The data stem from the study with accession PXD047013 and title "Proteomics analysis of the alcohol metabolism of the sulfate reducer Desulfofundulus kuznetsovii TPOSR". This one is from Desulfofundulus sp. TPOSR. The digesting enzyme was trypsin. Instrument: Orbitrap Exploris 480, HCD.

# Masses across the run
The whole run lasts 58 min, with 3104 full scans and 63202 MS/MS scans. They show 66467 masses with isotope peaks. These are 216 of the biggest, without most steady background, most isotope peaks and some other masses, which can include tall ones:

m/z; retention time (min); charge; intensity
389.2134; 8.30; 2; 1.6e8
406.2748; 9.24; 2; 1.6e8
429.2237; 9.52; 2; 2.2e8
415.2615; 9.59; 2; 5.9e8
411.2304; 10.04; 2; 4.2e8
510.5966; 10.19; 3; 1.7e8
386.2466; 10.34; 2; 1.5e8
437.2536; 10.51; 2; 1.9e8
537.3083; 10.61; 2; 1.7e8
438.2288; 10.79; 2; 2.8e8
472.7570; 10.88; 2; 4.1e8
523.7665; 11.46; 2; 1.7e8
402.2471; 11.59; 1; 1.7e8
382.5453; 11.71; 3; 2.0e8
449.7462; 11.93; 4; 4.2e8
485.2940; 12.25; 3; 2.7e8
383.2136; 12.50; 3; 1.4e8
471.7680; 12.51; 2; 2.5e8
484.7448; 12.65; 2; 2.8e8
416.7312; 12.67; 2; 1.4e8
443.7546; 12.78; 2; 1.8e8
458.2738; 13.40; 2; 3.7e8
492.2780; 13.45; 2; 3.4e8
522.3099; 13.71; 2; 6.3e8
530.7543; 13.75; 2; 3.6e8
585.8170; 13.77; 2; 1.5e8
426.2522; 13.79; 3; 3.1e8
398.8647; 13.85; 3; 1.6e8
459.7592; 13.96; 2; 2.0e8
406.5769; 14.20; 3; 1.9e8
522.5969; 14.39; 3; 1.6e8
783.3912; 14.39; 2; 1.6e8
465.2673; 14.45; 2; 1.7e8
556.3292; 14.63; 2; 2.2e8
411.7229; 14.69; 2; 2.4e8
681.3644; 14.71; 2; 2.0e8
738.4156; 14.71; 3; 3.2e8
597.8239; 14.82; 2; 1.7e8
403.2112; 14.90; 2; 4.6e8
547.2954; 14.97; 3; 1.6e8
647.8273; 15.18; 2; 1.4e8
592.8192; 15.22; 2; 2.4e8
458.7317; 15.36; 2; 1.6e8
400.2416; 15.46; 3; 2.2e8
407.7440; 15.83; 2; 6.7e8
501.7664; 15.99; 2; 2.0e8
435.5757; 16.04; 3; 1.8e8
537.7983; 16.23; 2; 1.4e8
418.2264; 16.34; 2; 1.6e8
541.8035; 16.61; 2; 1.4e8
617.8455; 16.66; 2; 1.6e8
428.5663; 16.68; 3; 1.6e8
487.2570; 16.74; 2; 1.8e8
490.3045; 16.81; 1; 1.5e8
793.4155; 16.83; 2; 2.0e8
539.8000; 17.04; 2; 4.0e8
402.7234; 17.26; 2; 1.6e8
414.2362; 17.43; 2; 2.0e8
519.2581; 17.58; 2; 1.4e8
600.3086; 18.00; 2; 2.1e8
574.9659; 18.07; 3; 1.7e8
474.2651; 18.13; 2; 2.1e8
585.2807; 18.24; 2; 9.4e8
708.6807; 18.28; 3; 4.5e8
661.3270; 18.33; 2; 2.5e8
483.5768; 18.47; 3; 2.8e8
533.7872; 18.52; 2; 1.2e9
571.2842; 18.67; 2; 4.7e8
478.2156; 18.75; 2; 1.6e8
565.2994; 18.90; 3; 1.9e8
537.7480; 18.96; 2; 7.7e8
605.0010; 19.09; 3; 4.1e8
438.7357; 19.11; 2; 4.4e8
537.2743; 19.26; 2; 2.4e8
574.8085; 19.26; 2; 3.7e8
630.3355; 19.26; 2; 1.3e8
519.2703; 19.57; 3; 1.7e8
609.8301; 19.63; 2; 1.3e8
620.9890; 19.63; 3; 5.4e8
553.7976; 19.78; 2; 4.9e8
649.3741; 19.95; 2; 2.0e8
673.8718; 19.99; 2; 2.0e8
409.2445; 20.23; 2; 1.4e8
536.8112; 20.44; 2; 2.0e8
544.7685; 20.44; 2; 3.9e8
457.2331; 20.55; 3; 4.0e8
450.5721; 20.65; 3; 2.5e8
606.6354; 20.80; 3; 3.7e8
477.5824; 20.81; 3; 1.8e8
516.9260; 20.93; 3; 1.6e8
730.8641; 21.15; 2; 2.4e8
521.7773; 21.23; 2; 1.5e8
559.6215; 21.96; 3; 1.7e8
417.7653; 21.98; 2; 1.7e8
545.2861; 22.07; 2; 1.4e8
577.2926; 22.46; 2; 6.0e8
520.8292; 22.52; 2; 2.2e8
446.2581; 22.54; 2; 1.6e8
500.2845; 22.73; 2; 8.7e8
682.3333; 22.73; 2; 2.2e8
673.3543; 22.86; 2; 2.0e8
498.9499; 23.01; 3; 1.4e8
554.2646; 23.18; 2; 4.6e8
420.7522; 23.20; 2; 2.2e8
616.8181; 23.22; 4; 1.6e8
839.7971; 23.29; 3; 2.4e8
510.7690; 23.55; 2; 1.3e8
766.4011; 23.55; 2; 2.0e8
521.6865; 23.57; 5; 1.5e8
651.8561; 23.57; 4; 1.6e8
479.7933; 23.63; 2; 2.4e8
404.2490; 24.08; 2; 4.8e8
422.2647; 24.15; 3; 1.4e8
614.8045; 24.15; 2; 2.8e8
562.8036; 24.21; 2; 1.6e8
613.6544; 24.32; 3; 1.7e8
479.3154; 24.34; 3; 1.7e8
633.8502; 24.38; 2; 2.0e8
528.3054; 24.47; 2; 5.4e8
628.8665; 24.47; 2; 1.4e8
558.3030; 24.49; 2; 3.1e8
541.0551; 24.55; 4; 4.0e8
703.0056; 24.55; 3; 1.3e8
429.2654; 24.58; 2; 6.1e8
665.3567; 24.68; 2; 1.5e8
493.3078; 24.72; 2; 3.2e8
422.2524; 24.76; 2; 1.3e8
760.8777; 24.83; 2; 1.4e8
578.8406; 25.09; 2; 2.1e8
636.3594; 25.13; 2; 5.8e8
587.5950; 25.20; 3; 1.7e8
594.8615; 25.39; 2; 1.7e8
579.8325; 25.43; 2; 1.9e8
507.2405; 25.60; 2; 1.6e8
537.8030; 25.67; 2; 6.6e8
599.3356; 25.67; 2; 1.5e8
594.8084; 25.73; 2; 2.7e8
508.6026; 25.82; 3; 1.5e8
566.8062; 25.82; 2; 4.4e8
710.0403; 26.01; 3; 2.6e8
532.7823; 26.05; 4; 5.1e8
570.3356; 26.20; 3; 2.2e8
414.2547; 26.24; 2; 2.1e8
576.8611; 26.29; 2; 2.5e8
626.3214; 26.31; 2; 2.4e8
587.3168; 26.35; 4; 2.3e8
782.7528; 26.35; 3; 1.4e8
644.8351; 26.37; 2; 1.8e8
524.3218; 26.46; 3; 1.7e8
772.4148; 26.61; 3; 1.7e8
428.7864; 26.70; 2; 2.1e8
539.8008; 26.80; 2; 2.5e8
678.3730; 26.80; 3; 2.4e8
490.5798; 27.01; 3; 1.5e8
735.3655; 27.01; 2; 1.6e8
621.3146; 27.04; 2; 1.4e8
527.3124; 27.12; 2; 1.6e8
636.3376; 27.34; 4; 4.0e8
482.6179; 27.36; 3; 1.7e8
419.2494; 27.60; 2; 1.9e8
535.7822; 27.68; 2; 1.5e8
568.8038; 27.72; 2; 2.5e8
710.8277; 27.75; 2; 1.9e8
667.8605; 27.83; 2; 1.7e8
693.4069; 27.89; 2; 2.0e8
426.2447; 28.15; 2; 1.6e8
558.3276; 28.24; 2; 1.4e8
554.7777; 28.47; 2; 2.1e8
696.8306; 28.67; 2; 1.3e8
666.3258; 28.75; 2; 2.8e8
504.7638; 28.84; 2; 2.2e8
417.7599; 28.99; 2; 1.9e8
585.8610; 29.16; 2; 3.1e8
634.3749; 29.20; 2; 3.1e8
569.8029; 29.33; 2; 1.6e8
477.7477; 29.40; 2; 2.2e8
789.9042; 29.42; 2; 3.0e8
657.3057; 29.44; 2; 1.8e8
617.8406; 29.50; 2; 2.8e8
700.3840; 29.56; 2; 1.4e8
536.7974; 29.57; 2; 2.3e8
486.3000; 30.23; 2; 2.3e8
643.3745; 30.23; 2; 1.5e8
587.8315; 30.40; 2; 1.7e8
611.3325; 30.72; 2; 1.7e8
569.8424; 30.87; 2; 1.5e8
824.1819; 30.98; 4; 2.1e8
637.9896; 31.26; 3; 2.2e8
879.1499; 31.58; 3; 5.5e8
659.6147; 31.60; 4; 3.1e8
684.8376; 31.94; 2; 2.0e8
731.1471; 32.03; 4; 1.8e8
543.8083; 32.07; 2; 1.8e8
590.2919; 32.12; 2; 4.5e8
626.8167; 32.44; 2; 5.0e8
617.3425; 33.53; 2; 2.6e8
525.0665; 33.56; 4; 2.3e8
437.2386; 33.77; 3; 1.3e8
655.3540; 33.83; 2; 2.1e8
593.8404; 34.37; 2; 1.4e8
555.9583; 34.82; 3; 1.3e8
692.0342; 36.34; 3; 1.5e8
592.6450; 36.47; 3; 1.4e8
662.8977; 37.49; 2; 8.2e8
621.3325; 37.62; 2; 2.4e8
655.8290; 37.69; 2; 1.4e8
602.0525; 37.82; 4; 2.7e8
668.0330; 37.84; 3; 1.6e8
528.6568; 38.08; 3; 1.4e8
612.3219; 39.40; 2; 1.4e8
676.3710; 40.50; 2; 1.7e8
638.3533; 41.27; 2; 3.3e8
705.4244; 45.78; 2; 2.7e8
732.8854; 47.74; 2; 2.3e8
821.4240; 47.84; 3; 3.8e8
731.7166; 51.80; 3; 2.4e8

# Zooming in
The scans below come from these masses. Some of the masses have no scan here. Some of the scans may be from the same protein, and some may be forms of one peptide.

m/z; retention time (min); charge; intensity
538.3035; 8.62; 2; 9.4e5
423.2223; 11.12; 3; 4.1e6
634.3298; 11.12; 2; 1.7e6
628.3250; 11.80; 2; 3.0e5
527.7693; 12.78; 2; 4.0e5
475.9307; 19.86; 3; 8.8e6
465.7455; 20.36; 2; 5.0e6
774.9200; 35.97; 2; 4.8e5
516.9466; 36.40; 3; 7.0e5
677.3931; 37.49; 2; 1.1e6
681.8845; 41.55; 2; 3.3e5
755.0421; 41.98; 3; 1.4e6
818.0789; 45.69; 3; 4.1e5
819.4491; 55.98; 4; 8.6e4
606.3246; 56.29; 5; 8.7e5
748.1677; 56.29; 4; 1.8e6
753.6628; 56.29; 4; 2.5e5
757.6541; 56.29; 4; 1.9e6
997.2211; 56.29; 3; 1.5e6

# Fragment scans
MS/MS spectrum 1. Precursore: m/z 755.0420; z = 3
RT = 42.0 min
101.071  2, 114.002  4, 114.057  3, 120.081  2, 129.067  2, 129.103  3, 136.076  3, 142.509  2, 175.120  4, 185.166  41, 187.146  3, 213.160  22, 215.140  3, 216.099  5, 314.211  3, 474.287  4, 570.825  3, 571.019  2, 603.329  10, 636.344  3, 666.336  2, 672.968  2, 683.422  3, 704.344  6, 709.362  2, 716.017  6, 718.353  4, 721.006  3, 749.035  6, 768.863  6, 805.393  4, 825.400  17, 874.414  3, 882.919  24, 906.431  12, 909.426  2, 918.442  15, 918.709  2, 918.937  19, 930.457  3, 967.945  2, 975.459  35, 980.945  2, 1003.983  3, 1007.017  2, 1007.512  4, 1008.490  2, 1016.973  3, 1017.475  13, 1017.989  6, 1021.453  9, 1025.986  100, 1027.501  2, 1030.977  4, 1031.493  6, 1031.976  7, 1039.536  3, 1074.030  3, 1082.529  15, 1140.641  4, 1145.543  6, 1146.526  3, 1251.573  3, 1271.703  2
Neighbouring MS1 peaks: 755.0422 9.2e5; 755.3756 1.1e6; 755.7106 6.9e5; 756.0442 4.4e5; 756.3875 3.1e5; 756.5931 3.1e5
Labelled peaks: 1025.986 y17^2; 185.166 a2; 975.459 y16^2; 882.919 y14^2; 213.160 b2; 918.937 y15^2+i; 825.400 y13^2; 918.442 y15^2; 1082.529 y18^2; 1017.475 y17-NH3^2; 906.431 y7; 603.329 y4; 1021.453 y8; 704.344 y11^2; 749.035 precursor-H2O^3; 768.863 y12^2; 216.099 internal TN; 805.393 y6; 175.120 y1; 474.287 y3; 718.353 y5; 1016.973 y17-H2O^2; 1251.573 y10; 187.146 internal LT-CO; 314.211 b3; 215.140 internal LT; 1074.030 y18-NH3^2; 874.414 y14-NH3^2; 909.426 y15-H2O^2
Shortlist:
#1 VLTNADLERMVDTSDEWIR (confident)
From: Beta-ketoacyl-[acyl-carrier-protein] synthase III (fabH, A0A1M6ELZ2, Desulfofundulus thermosubterraneus)

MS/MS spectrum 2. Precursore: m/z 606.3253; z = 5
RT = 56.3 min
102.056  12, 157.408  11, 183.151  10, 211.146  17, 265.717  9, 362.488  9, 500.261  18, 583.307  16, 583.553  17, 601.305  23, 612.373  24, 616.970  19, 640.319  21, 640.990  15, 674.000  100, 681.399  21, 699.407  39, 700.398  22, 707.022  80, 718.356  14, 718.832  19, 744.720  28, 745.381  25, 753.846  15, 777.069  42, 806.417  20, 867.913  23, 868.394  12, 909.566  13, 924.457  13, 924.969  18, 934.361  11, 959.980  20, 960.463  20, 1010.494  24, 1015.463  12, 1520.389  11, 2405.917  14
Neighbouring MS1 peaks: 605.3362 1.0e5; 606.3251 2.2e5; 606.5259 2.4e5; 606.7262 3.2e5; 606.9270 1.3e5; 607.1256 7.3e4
Labelled peaks: 699.407 b7; 612.373 b6; 1010.494 y22^2; 601.305 y6; 867.913 y19^2; 681.399 b7-H2O; 959.980 y21^2; 500.261 y5; 211.146 b2-NH3; 583.307 y6-H2O; 753.846 y17^2; 924.457 y20^2; 102.056 immonium E
Shortlist:
#1 KVALAESPLVTALDLAAAVAGAGAEVTGGNPR + a calcium ion in place of two protons (+37.947 Da) (site open) (tentative)
From: L-lactate dehydrogenase complex protein LldG (SAMN02745219_00335, A0A1M6B7G7, Desulfofundulus thermosubterraneus), if the peptide is right

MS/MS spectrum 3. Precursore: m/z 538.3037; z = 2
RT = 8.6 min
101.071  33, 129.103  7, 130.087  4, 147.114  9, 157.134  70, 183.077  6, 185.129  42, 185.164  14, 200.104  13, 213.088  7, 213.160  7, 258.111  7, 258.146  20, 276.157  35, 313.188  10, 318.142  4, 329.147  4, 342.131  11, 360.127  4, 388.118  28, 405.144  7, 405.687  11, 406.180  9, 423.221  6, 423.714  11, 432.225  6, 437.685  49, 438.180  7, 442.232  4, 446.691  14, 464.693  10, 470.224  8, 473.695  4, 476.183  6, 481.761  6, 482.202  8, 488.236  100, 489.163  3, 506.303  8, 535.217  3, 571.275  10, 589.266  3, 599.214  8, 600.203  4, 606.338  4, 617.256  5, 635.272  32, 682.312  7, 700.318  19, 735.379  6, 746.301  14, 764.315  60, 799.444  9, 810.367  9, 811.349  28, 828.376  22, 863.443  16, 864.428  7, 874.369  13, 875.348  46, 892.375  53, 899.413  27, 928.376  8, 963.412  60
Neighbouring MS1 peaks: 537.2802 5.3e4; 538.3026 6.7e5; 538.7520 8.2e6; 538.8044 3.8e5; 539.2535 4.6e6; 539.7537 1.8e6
Labelled peaks: 101.071 immonium Q; 863.443 y7; 185.164 a2; 423.714 y7-NH3^2; 147.114 y1; 799.444 y7-CH4SO; 506.303 precursor-CH4SO^2; 213.160 b2; 129.103 y1-H2O; 735.379 y6; 432.225 y7^2; 423.221 y7-H2O^2; 481.761 y8^2; 130.087 y1-NH3; 606.338 y5
Shortlist:
#1 LVQEM(ox)GVRK (fairly confident)
From: L-lactate dehydrogenase complex protein LldG (SAMN02745219_00335, A0A1M6B7G7, Desulfofundulus thermosubterraneus)

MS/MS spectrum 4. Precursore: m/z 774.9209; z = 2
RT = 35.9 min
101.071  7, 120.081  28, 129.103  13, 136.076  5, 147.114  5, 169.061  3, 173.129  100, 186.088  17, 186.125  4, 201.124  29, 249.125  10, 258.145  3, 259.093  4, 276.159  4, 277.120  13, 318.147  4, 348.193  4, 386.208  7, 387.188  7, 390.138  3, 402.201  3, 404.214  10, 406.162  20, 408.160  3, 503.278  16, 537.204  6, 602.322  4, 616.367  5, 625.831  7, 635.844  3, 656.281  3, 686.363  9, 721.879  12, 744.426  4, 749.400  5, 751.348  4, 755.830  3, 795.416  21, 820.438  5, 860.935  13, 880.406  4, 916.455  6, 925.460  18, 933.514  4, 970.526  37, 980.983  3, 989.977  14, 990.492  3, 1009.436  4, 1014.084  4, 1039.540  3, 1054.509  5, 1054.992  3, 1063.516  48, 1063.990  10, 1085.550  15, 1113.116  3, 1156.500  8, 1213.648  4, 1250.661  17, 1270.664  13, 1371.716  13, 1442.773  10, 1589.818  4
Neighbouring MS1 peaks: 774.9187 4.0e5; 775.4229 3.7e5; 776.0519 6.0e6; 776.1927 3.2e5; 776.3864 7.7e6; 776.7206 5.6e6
Labelled peaks: 120.081 immonium F; 1250.661 y12; 186.088 b2; 1270.664 b13-NH3; 625.831 y12^2; 101.071 immonium Q; 820.438 y8; 749.400 y7; 136.076 immonium Y; 933.514 y9; 602.322 y6; 402.201 y8-NH3^2; 169.061 b2-NH3
Shortlist:
#1 GQIPGYLAFVSGPSR (fairly confident)
From: L-lactate dehydrogenase complex protein LldG (SAMN02745219_00335, A0A1M6B7G7, Desulfofundulus thermosubterraneus)

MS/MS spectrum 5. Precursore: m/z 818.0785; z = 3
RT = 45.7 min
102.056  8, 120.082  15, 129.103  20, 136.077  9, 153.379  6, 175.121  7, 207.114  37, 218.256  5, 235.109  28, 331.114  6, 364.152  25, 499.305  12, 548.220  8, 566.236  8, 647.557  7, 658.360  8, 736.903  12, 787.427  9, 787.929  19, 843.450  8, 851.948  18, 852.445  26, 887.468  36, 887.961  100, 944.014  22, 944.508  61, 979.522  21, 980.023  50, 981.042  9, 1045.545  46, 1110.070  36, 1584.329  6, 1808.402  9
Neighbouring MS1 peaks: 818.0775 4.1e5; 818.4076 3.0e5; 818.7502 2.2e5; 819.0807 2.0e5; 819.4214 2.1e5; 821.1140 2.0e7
Labelled peaks: 207.114 a2; 887.468 y16^2; 235.109 b2; 852.445 y15^2+i; 364.152 b3; 944.014 y17^2; 979.522 y18^2; 851.948 y15^2; 120.082 immonium F; 736.903 y13^2; 787.427 y14^2; 102.056 immonium E; 843.450 y15-NH3^2; 566.236 b5; 548.220 b5-H2O; 175.121 y1
Shortlist:
#1 SFEMAIAETGTLVQDATEINRR (fairly confident)
From: L-lactate dehydrogenase complex protein LldG (SAMN02745219_00335, A0A1M6B7G7, Desulfofundulus thermosubterraneus)

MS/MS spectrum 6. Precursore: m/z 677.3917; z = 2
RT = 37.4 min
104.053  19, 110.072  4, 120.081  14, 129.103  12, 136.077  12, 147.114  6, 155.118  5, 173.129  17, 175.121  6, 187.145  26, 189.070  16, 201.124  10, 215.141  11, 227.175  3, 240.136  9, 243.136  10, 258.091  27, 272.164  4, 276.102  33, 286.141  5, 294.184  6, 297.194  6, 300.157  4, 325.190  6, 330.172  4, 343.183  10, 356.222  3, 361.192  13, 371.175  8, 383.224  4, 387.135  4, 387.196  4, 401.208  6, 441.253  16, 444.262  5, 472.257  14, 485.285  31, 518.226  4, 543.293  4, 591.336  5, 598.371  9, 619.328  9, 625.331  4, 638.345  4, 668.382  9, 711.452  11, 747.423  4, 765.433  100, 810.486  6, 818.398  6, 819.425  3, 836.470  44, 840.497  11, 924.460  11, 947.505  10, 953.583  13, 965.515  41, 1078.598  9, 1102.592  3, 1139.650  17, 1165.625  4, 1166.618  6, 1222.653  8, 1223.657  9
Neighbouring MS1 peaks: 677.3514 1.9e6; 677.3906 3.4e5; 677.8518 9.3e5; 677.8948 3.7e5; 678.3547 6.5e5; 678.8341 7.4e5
Labelled peaks: 485.285 y5; 187.145 a2; 1139.650 y11; 953.583 y9; 840.497 y8; 215.141 b2; 711.452 y7; 598.371 y6; 668.382 precursor-H2O^2; 401.208 b4; 175.121 y1; 272.164 b3; 625.331 b6-H2O; 300.157 internal LGE; 356.222 internal LEL
Shortlist:
#1 TLGELELLPGVGR (confident)
From: Endonuclease III (nth, A0A1M6K7T0, Desulfofundulus thermosubterraneus)

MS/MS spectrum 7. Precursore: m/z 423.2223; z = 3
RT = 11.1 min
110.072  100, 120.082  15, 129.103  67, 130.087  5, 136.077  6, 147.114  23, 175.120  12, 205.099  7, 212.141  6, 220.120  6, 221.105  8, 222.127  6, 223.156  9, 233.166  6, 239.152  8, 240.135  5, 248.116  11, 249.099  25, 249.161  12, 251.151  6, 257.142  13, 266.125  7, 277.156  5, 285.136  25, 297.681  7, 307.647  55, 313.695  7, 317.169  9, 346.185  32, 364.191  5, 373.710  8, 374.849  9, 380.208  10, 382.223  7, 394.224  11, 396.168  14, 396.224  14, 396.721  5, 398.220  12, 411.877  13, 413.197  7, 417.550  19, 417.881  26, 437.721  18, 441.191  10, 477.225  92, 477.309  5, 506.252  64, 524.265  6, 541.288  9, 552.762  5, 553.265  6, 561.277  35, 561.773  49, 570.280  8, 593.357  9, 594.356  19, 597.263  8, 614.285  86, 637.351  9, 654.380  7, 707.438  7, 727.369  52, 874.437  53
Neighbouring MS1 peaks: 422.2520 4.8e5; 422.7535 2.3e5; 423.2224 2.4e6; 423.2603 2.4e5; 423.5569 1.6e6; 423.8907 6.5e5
Labelled peaks: 110.072 immonium H; 477.225 y4; 614.285 y5; 506.252 y8^2; 307.647 y5^2; 874.437 y7; 727.369 y6; 561.773 y9-NH3^2; 346.185 y3; 417.881 precursor-NH3^3+i; 285.136 internal HF; 417.550 precursor-NH3^3; 437.721 y7^2; 120.082 immonium F; 396.224 b6^2; 257.142 internal HF-CO; 175.120 y1; 398.220 internal HFI; 394.224 b3; 637.351 b5-NH3; 223.156 internal IH-CO; 541.288 b4; 239.152 b2-H2O; 597.263 y5-NH3; 570.280 y9^2; 266.125 internal QH; 413.197 internal QHF; 654.380 b5; 524.265 b4-NH3; 251.151 internal IH; 240.135 b2-NH3; 364.191 y6^2
Shortlist:
#1 KQHFIHMNGR (confident)
From: Beta-ketoacyl-[acyl-carrier-protein] synthase III (fabH, A0A1M6ELZ2, Desulfofundulus thermosubterraneus)

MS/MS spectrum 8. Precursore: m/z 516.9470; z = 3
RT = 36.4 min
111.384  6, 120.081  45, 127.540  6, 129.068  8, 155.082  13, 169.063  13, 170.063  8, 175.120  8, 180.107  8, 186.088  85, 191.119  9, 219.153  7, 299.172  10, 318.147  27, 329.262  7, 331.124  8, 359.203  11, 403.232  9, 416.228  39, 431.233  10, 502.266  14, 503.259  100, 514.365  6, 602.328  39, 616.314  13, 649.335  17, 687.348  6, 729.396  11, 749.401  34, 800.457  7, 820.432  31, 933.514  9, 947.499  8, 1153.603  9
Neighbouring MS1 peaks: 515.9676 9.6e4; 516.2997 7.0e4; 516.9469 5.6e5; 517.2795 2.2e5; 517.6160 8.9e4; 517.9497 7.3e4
Same neutral mass as scan 4, in a different charge state and at about the same time. The peaks in common include scan 4's b2, y6, y7, y8 and y9.
Labelled peaks: 503.259 y5; 186.088 b2; 120.081 immonium F; 416.228 y4; 602.328 y6; 749.401 y7; 820.432 y8; 318.147 internal PGY; 649.335 internal PGYLAF; 502.266 internal PGYLA; 169.063 b2-NH3; 616.314 b6; 155.082 internal PG; 359.203 y3; 729.396 b7; 299.172 b3; 431.233 internal IPGY; 933.514 y9; 1153.603 y11; 175.120 y1; 180.107 y3^2; 947.499 b9
Shortlist:
#1 GQIPGYLAFVSGPSR (confident)
From: L-lactate dehydrogenase complex protein LldG (SAMN02745219_00335, A0A1M6B7G7, Desulfofundulus thermosubterraneus)

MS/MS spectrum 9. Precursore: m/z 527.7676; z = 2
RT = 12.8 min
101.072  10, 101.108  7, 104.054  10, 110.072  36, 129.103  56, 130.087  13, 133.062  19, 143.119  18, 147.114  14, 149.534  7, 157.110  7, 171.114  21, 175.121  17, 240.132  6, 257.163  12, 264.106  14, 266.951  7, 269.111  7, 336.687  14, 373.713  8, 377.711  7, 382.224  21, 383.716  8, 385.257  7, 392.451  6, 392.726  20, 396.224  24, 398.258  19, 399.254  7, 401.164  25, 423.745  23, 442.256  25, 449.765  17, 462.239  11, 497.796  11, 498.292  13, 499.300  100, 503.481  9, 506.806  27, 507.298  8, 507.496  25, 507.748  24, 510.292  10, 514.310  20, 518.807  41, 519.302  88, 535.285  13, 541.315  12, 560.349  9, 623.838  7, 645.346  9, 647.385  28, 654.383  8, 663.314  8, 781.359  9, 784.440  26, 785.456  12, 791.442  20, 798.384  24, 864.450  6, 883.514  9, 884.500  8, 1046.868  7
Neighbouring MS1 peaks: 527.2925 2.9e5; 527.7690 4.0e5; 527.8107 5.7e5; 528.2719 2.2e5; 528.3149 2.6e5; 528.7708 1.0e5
Compared with scan 7, this peptide measures about 213.12 Da lighter. The peaks in common include that scan's b5 and b6^2. Shifted by that mass: scan 7's y3 to 133.062 (y1 here), y4 to 264.106 (y2 here), y5 to 401.164 (y3 here).
Labelled peaks: 110.072 immonium H; 401.164 y3; 798.384 y6; 396.224 b6^2; 791.442 b6; 133.062 y1; 264.106 y2; 257.163 b2; 104.054 immonium M; 101.072 immonium Q; 781.359 y6-NH3; 654.383 b5; 101.108 a1; 240.132 b2-NH3
Shortlist:
#1 KQHFIHMN (fairly confident)
From: Beta-ketoacyl-[acyl-carrier-protein] synthase III (fabH, A0A1M6ELZ2, Desulfofundulus thermosubterraneus)

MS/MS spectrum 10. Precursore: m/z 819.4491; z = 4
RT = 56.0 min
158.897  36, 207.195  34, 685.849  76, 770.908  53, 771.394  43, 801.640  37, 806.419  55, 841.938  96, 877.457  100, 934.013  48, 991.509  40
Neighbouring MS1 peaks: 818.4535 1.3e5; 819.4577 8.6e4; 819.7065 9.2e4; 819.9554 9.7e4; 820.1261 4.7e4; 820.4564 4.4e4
Labelled peaks: 877.457 y19^2; 841.938 y18^2; 685.849 y14^2; 806.419 y17^2; 770.908 y16^2; 991.509 y21^2
Shortlist:
#1 KVALAESPLVTALDLAAAVAGAGAEVTGGNPRER (tentative)
From: L-lactate dehydrogenase complex protein LldG (SAMN02745219_00335, A0A1M6B7G7, Desulfofundulus thermosubterraneus), if the peptide is right

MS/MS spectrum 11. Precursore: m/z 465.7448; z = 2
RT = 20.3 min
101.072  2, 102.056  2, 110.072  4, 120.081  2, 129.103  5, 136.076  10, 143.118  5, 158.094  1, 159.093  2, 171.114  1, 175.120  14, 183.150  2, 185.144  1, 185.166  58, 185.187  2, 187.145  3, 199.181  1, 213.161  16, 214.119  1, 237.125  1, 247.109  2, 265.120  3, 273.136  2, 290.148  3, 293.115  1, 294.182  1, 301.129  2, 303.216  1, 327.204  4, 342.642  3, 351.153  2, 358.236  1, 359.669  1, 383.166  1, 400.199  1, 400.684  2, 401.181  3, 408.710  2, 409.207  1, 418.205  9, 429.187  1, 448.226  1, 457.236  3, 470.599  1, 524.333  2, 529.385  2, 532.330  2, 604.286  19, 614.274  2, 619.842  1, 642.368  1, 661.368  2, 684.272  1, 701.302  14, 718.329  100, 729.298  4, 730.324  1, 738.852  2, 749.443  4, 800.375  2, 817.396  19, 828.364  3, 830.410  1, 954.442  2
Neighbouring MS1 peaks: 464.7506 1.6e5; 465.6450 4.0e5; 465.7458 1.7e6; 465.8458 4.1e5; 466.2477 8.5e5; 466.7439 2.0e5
Labelled peaks: 718.329 y5; 185.166 a2; 604.286 y4; 817.396 y6; 213.161 b2; 175.120 y1; 701.302 y5-NH3; 418.205 y3; 327.204 b3; 457.236 precursor-NH3^2; 401.181 y3-NH3; 290.148 y2; 301.129 internal NW; 800.375 y6-NH3; 159.093 immonium W; 273.136 internal NW-CO; 351.153 y5-NH3^2; 101.072 immonium Q; 429.187 internal NWQ; 409.207 y6^2; 214.119 internal VN; 158.094 y1-NH3; 359.669 y5^2; 400.199 y3-H2O
Shortlist:
#1 LVNWQDR (confident)
From: Beta-ketoacyl-[acyl-carrier-protein] synthase III (fabH, A0A1M6ELZ2, Desulfofundulus thermosubterraneus)

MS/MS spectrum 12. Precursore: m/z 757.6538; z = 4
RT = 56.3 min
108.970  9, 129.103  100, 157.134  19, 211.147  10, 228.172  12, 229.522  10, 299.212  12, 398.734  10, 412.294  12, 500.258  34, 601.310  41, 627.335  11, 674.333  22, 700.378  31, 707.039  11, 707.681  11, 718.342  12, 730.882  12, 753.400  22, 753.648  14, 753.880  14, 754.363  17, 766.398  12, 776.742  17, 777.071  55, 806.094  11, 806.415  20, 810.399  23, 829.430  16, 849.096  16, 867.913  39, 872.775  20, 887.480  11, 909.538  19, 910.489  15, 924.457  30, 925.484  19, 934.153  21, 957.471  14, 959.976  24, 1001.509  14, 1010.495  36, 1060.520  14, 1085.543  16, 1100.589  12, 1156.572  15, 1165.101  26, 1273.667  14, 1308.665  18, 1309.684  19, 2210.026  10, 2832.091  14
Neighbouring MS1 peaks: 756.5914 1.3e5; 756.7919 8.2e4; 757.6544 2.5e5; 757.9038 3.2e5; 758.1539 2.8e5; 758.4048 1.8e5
Labelled peaks: no ion series assigned
Shortlist: not identified

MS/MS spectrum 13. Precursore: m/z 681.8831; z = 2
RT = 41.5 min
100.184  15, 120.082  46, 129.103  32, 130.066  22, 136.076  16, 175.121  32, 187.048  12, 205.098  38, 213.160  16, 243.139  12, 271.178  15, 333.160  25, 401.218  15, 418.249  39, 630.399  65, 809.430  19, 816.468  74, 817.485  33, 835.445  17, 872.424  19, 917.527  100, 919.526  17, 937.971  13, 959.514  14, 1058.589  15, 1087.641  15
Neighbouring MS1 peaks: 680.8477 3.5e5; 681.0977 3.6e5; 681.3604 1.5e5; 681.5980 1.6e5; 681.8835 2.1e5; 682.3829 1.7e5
Labelled peaks: 917.527 y8; 816.468 y7; 630.399 y6; 120.082 immonium F; 205.098 b2; 175.121 y1; 333.160 b4; 271.178 y2-NH3; 1087.641 y10
Shortlist:
#1 FGAGLTWGATLLR (confident)
From: Beta-ketoacyl-[acyl-carrier-protein] synthase III (fabH, A0A1M6ELZ2, Desulfofundulus thermosubterraneus)

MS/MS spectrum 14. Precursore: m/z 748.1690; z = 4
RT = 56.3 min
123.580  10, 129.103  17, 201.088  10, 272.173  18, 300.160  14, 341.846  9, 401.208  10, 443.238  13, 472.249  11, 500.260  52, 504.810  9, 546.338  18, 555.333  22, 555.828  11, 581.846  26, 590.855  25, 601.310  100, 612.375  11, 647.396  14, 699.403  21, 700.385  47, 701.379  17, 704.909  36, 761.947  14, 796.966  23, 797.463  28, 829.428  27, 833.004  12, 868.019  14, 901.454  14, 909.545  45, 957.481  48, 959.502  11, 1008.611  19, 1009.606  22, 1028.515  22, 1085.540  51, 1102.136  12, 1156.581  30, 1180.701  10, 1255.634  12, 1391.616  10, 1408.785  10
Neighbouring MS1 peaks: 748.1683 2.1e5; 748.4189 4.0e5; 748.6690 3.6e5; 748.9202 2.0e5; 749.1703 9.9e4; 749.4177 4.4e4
Labelled peaks: 601.310 y6; 500.260 y5; 1085.540 y12; 957.481 y10; 700.385 y7; 909.545 b9; 704.909 b14^2; 1156.581 y13; 797.463 b16^2+i; 829.428 y8; 581.846 b12-H2O^2; 590.855 b12^2; 796.966 b16^2; 555.333 b11^2; 1009.606 b10+i; 1028.515 y11; 699.403 b7; 1008.611 b10; 272.173 y2; 546.338 b11-H2O^2; 647.396 b13^2; 300.160 internal ALD; 868.019 b18^2; 443.238 y4; 1255.634 y14; 612.375 b6; 401.208 internal LAES; 201.088 internal AE; 1180.701 b12; 504.810 b10^2
Shortlist:
#1 KVALAESPLVTALDLAAAVAGAGAEVTGGNPR (confident)
From: L-lactate dehydrogenase complex protein LldG (SAMN02745219_00335, A0A1M6B7G7, Desulfofundulus thermosubterraneus)

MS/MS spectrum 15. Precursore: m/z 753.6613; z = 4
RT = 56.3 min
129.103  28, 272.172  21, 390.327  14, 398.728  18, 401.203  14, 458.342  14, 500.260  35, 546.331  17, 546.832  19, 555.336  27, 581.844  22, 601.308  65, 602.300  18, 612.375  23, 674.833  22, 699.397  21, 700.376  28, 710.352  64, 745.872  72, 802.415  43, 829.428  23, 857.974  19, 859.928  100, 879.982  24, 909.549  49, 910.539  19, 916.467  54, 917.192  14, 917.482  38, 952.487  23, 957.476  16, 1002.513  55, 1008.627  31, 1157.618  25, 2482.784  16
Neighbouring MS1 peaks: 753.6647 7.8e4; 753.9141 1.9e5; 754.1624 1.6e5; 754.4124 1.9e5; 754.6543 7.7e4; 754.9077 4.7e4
Labelled peaks: no ion series assigned
Shortlist: unassigned

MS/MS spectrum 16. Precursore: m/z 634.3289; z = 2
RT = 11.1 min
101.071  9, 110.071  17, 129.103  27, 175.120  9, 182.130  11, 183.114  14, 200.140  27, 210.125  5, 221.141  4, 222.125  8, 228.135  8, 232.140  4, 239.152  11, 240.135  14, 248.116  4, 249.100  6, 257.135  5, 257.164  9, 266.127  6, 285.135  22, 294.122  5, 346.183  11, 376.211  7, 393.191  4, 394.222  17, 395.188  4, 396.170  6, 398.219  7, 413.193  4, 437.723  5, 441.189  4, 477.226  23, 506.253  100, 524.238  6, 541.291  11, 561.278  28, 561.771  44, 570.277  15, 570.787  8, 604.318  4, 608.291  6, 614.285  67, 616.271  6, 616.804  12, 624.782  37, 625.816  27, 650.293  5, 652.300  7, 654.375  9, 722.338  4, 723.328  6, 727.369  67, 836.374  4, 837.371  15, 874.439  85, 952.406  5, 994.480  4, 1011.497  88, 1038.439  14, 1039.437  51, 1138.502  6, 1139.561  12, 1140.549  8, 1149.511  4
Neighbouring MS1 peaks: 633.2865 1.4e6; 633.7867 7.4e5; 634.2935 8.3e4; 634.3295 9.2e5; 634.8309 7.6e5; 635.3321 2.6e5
The same neutral mass as scan 7, in a different charge state and at about the same time. The peaks in common include scan 7's y3, y4, y5, y6, y7, y7^2, y8^2 and y9^2.
Labelled peaks: 506.253 y8^2; 1011.497 y8; 874.439 y7; 614.285 y5; 727.369 y6; 561.771 y9-NH3^2; 625.816 precursor-NH3^2; 477.226 y4; 285.135 internal HF; 110.071 immonium H; 394.222 b3; 570.277 y9^2; 240.135 b2-NH3; 1139.561 y9; 346.183 y3; 239.152 b2-H2O; 541.291 b4; 654.375 b5; 101.071 immonium Q; 175.120 y1; 257.164 b2; 398.219 internal HFI; 376.211 b3-H2O; 266.127 internal QH; 437.723 y7^2; 994.480 y8-NH3; 232.140 y2; 413.193 internal QHF
Shortlist:
#1 KQHFIHMNGR (confident)
From: Beta-ketoacyl-[acyl-carrier-protein] synthase III (fabH, A0A1M6ELZ2, Desulfofundulus thermosubterraneus)

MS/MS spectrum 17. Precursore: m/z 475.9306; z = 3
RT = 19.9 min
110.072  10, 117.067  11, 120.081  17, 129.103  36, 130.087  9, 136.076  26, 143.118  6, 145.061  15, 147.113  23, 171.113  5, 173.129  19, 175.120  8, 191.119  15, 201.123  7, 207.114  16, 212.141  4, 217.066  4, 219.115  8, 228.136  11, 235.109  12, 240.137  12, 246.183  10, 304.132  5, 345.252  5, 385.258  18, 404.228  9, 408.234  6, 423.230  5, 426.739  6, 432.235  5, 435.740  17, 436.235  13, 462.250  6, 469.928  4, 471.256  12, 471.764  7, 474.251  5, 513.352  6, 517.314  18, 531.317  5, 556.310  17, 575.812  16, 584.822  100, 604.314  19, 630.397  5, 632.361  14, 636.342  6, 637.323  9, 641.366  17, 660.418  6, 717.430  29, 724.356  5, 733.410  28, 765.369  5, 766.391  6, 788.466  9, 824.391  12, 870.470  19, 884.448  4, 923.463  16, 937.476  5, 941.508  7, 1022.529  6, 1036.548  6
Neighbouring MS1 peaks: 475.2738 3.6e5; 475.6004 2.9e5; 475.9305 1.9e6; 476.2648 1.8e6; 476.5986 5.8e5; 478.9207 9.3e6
Labelled peaks: 584.822 y12^2; 129.103 y1-H2O; 733.410 y7; 147.113 y1; 173.129 y3^2; 870.470 y8; 435.740 y8^2; 641.366 y13^2; 556.310 b7; 575.812 y12-H2O^2; 145.061 b2; 632.361 y6; 240.137 b3-H2O; 471.256 y9^2; 117.067 a2; 228.136 internal LGG; 246.183 y2; 110.072 immonium H; 130.087 y1-NH3; 201.123 internal SL; 941.508 y9; 426.739 y8-H2O^2; 143.118 internal LG-CO; 462.250 y9-H2O^2; 171.113 internal LG; 345.252 y3; 531.317 y5; 469.928 precursor-H2O^3
Shortlist:
#1 GSLGGLAHTTGEVVK (confident)
From: LAO/AO transport system kinase (SAMN02745219_00931, A0A1M6DIX7, Desulfofundulus thermosubterraneus)

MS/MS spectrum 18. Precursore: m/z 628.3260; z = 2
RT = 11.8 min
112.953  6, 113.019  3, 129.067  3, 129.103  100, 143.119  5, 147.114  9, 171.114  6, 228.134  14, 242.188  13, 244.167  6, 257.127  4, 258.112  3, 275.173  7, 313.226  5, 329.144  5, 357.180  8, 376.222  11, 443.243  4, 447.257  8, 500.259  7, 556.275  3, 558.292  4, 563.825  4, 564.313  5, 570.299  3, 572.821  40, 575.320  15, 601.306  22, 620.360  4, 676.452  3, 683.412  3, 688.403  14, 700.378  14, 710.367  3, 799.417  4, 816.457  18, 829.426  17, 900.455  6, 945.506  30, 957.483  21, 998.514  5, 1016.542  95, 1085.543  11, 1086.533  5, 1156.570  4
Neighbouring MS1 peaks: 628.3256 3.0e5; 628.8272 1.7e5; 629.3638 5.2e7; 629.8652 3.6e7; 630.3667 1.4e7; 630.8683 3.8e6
Compared with scan 14, this peptide measures about 1734.01 Da lighter. The peaks in common include that scan's y4, y5, y6, y7, y8, y10, y12 and y13.
Labelled peaks: 601.306 y6; 957.483 y10; 829.426 y8; 700.378 y7; 228.134 b3; 1085.543 y12; 357.180 internal GAEV; 500.259 y5; 900.455 y9; 171.114 b2; 143.119 a2; 1156.570 y13; 257.127 internal AGAG; 443.243 y4; 556.275 b7; 258.112 internal GAE
Shortlist:
#1 VAGAGAEVTGGNPR (confident)
From: L-lactate dehydrogenase complex protein LldG (SAMN02745219_00335, A0A1M6B7G7, Desulfofundulus thermosubterraneus)

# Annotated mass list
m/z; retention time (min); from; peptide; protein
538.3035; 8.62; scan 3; LVQEM(ox)GVRK; L-lactate dehydrogenase complex protein LldG (A0A1M6B7G7)
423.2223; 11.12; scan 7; KQHFIHMNGR; fabH
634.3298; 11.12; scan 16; KQHFIHMNGR; fabH
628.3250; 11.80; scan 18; VAGAGAEVTGGNPR; L-lactate dehydrogenase complex protein LldG (A0A1M6B7G7)
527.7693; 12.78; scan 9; KQHFIHMN; fabH
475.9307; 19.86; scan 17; GSLGGLAHTTGEVVK; LAO/AO transport system kinase (A0A1M6DIX7)
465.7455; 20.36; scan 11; LVNWQDR; fabH
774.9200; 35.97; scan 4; GQIPGYLAFVSGPSR; L-lactate dehydrogenase complex protein LldG (A0A1M6B7G7)
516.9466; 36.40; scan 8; GQIPGYLAFVSGPSR; L-lactate dehydrogenase complex protein LldG (A0A1M6B7G7)
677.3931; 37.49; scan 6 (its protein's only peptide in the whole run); TLGELELLPGVGR; nth (rests on one peptide)
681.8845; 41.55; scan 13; FGAGLTWGATLLR; fabH
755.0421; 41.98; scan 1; VLTNADLERMVDTSDEWIR; fabH
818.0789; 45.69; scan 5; SFEMAIAETGTLVQDATEINRR; L-lactate dehydrogenase complex protein LldG (A0A1M6B7G7)
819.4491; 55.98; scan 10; KVALAESPLVTALDLAAAVAGAGAEVTGGNPRER (uncertain); L-lactate dehydrogenase complex protein LldG (A0A1M6B7G7), if the peptide is right
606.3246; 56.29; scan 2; KVALAESPLVTALDLAAAVAGAGAEVTGGNPR, carrying a calcium ion in place of two protons (+37.947 Da) at an undetermined site (only a guess); L-lactate dehydrogenase complex protein LldG (A0A1M6B7G7), if the peptide is right
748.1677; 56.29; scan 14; KVALAESPLVTALDLAAAVAGAGAEVTGGNPR; L-lactate dehydrogenase complex protein LldG (A0A1M6B7G7)
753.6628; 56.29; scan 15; no label; -
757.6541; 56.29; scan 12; no label; -
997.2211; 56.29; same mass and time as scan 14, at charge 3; KVALAESPLVTALDLAAAVAGAGAEVTGGNPR; L-lactate dehydrogenase complex protein LldG (A0A1M6B7G7)

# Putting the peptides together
- Scans 1, 7, 9, 11, 13 and 16: 5 peptides of Beta-ketoacyl-[acyl-carrier-protein] synthase III (fabH, A0A1M6ELZ2, Desulfofundulus thermosubterraneus). These scans cover residues 21-39, 150-156, 214-223 and 317-329 of its 351 residues.
- Scans 3, 4, 5, 8, 14 and 18: 5 peptides of L-lactate dehydrogenase complex protein LldG (SAMN02745219_00335, A0A1M6B7G7, Desulfofundulus thermosubterraneus). These scans cover residues 49-88, 100-121 and 154-168 of its 199 residues. Scans 2 and 10 may belong here too.